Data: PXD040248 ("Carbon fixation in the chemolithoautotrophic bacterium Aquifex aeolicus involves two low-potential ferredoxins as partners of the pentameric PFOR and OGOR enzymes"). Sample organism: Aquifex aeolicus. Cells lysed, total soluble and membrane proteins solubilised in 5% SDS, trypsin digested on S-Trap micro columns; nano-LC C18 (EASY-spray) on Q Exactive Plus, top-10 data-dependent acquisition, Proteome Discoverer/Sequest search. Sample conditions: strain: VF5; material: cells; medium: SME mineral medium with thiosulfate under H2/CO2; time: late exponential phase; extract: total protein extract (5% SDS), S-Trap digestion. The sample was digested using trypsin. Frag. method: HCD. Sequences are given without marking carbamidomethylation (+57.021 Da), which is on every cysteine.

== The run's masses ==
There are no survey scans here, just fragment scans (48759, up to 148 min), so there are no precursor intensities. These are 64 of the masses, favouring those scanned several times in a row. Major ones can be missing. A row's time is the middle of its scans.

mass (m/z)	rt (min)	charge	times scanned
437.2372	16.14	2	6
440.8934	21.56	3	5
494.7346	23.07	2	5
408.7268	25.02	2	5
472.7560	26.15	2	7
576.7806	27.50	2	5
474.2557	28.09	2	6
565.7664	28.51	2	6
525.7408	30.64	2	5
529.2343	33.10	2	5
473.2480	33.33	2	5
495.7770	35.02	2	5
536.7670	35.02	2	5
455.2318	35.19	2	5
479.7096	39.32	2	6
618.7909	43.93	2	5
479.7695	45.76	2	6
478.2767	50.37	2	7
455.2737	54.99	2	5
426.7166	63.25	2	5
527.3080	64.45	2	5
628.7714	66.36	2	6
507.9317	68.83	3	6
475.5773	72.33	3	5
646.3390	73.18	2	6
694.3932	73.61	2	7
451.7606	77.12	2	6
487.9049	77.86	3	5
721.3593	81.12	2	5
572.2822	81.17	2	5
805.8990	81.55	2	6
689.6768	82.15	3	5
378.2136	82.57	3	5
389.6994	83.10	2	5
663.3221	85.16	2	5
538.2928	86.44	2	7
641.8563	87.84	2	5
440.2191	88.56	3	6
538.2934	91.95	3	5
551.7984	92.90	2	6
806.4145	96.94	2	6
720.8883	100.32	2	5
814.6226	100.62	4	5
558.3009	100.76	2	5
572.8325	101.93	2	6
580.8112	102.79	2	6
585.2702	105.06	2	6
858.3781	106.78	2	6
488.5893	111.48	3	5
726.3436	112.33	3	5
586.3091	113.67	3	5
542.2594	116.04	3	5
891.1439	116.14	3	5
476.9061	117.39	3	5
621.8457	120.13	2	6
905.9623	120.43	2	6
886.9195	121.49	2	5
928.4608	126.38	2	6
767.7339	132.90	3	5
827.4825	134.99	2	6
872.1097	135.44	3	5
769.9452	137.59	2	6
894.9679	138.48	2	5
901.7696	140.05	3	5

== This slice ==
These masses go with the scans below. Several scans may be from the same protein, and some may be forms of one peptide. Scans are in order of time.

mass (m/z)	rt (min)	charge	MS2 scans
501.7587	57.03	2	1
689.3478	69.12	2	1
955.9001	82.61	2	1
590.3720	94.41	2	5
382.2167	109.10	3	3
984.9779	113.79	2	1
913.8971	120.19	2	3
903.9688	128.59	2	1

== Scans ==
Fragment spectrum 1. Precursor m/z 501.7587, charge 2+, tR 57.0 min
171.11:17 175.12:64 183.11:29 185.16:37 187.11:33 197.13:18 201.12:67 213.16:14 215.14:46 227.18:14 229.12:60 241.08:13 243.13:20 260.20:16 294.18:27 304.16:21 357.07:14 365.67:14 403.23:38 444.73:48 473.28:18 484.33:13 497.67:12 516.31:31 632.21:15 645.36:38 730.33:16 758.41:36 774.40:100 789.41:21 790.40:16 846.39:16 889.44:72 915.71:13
Candidates, best first:
#1 LDEELVER | secure, 99%
From: Cation transporting ATPase (E1-E2 family) (ctrA3, O67203)
Annotated peaks: 175.12 = y1; 304.16 = y2; 403.23 = y3; 516.31 = y4; 645.36 = y5; 774.40 = y6; 889.44 = y7; 229.12 = b2; 201.12 = a2; 185.16 = internal LV-CO; 213.16 = internal LV; 215.14 = internal EL-CO; 243.13 = internal EL

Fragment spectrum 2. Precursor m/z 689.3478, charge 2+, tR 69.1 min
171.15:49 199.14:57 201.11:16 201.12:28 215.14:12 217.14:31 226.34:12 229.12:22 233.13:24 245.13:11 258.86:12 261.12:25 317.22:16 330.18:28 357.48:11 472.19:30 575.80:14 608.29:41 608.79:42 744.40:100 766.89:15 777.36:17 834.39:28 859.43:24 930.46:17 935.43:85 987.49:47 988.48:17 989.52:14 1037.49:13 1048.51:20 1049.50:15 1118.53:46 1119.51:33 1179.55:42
Candidates, best first:
#1 VVMITGDSEEVAK | secure, 99%
From: Cation transporting ATPase (E1-E2 family) (ctrA3, O67203)
Annotated peaks: 317.22 = y3; 777.36 = y7; 834.39 = y8; 935.43 = y9; 1048.51 = y10; 1179.55 = y11; 199.14 = b2; 330.18 = b3; 201.12 = y2-NH3; 171.15 = a2
Likely co-fragmented peptide: YPMGADPTGQVSR [z=2] - 261.12 = b2; 744.40 = y7; 859.43 = y8; 930.46 = y9; 987.49 = y10

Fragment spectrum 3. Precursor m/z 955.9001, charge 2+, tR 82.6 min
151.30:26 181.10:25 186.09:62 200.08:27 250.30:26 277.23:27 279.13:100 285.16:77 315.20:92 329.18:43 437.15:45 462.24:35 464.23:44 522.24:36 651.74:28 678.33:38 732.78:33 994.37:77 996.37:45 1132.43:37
Candidates, best first: no confident match

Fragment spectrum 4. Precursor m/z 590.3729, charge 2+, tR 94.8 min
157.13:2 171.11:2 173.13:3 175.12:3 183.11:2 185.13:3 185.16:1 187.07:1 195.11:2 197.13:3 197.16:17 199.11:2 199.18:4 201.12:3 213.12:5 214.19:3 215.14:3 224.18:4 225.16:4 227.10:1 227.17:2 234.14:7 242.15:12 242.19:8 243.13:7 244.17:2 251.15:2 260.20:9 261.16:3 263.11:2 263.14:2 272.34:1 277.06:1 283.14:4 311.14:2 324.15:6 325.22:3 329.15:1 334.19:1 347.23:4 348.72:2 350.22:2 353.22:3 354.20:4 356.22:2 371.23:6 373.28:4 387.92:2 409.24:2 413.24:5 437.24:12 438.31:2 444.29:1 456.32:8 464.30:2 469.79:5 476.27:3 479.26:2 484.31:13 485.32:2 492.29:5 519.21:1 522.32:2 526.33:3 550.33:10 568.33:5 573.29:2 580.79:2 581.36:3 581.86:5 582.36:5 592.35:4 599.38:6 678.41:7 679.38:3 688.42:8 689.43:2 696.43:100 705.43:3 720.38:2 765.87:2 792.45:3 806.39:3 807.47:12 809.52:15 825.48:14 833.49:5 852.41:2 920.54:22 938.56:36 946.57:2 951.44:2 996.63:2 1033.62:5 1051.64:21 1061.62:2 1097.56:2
Candidates, best first: unassigned

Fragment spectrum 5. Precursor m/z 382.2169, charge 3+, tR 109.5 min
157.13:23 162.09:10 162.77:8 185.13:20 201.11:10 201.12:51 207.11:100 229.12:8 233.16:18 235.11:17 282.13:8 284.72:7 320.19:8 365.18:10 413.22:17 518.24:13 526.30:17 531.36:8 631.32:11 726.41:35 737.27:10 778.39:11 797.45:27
Candidates, best first:
#1 SFLASILHEK | secure, 99%
From: gluconokinase (aq_1484, O67460)
Annotated peaks: 413.22 = y3; 207.11 = y3++; 526.30 = y4; 320.19 = y5++; 726.41 = y6; 797.45 = y7; 235.11 = b2; 157.13 = internal LA-CO; 185.13 = internal LA; 201.12 = internal SI

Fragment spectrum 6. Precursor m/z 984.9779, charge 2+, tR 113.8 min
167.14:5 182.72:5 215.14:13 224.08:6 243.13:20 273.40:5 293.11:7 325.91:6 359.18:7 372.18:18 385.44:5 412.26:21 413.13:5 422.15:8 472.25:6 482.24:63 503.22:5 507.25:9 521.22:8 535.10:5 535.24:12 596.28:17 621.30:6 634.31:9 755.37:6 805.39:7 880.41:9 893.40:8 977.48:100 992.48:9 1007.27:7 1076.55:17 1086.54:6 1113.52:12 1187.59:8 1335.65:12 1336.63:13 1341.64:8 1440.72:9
Candidates, best first:
#1 IEEYVMQVPANVNPGTAH | secure, 99%
From: Protease HtpX homolog (htpX, O67798)
Annotated peaks: 482.24 = y5; 596.28 = y6; 880.41 = y9; 977.48 = y10; 1076.55 = y11; 1335.65 = y13; 243.13 = b2; 372.18 = b3; 535.24 = b4; 634.31 = b5; 893.40 = b7; 992.48 = b8; 1187.59 = y12-NH3; 215.14 = a2; 293.11 = internal EY; 359.18 = internal VMQ; 521.22 = internal EEYV

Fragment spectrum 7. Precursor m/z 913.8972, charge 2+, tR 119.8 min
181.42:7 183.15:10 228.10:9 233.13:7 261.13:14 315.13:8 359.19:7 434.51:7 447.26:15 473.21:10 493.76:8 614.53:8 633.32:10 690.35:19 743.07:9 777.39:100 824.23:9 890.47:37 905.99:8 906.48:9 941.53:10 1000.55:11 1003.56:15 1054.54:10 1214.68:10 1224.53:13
Candidates, best first: none found

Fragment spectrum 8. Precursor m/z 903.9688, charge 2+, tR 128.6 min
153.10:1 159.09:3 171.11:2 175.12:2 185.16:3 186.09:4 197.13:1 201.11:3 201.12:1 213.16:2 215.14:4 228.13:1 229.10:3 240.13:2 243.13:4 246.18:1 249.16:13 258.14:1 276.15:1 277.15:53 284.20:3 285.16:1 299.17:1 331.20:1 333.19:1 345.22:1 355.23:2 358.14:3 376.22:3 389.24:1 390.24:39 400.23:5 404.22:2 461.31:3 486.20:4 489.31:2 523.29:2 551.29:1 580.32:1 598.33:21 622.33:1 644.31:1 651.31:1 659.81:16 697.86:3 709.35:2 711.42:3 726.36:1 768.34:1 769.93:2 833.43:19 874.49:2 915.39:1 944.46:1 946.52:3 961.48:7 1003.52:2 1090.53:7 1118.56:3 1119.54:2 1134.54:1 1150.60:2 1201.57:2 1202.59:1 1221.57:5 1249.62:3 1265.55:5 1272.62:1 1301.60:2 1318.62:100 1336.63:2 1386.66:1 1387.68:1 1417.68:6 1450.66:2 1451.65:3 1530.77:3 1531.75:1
Candidates, best first:
#1 IYLVPMEQPNAFATGR | probable, 90%
From: Protease HtpX homolog (htpX, O67798)
Annotated peaks: 175.12 = y1; 333.19 = y3; 404.22 = y4; 551.29 = y5; 622.33 = y6; 833.43 = y8; 961.48 = y9; 1090.53 = y10; 1221.57 = y11; 1318.62 = y12; 659.81 = y12++; 1417.68 = y13; 709.35 = y13++; 1530.77 = y14; 277.15 = b2; 390.24 = b3; 489.31 = b4; 944.46 = y9-NH3; 1301.60 = y12-NH3; 651.31 = y12-NH3++; 249.16 = a2; 461.31 = a4; 185.16 = internal LV-CO; 186.09 = internal NA; 197.13 = internal VP; 201.11 = internal PM-CO; 213.16 = internal LV; 229.10 = internal PM; 358.14 = internal PME; 376.22 = internal YLV; 486.20 = internal PMEQ

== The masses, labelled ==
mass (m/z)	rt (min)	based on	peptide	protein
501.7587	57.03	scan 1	LDEELVER	ctrA3
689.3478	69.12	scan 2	VVMITGDSEEVAK	ctrA3
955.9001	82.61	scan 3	unknown	-
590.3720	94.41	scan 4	unknown	-
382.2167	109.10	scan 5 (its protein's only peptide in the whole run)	SFLASILHEK	gluconokinase (O67460) (rests on one peptide)
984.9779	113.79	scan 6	IEEYVMQVPANVNPGTAH	htpX
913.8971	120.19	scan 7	unknown	-
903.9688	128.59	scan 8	IYLVPMEQPNAFATGR	htpX

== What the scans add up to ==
- Scans 1 and 2: 2 peptides of Cation transporting ATPase (E1-E2 family) (ctrA3, O67203). These scans cover residues 447-454 and 502-514 of its 664 residues.
- Scans 6 and 8: 2 peptides of Protease HtpX homolog (htpX, O67798). These scans cover residues 98-113 and 244-261 of its 302 residues.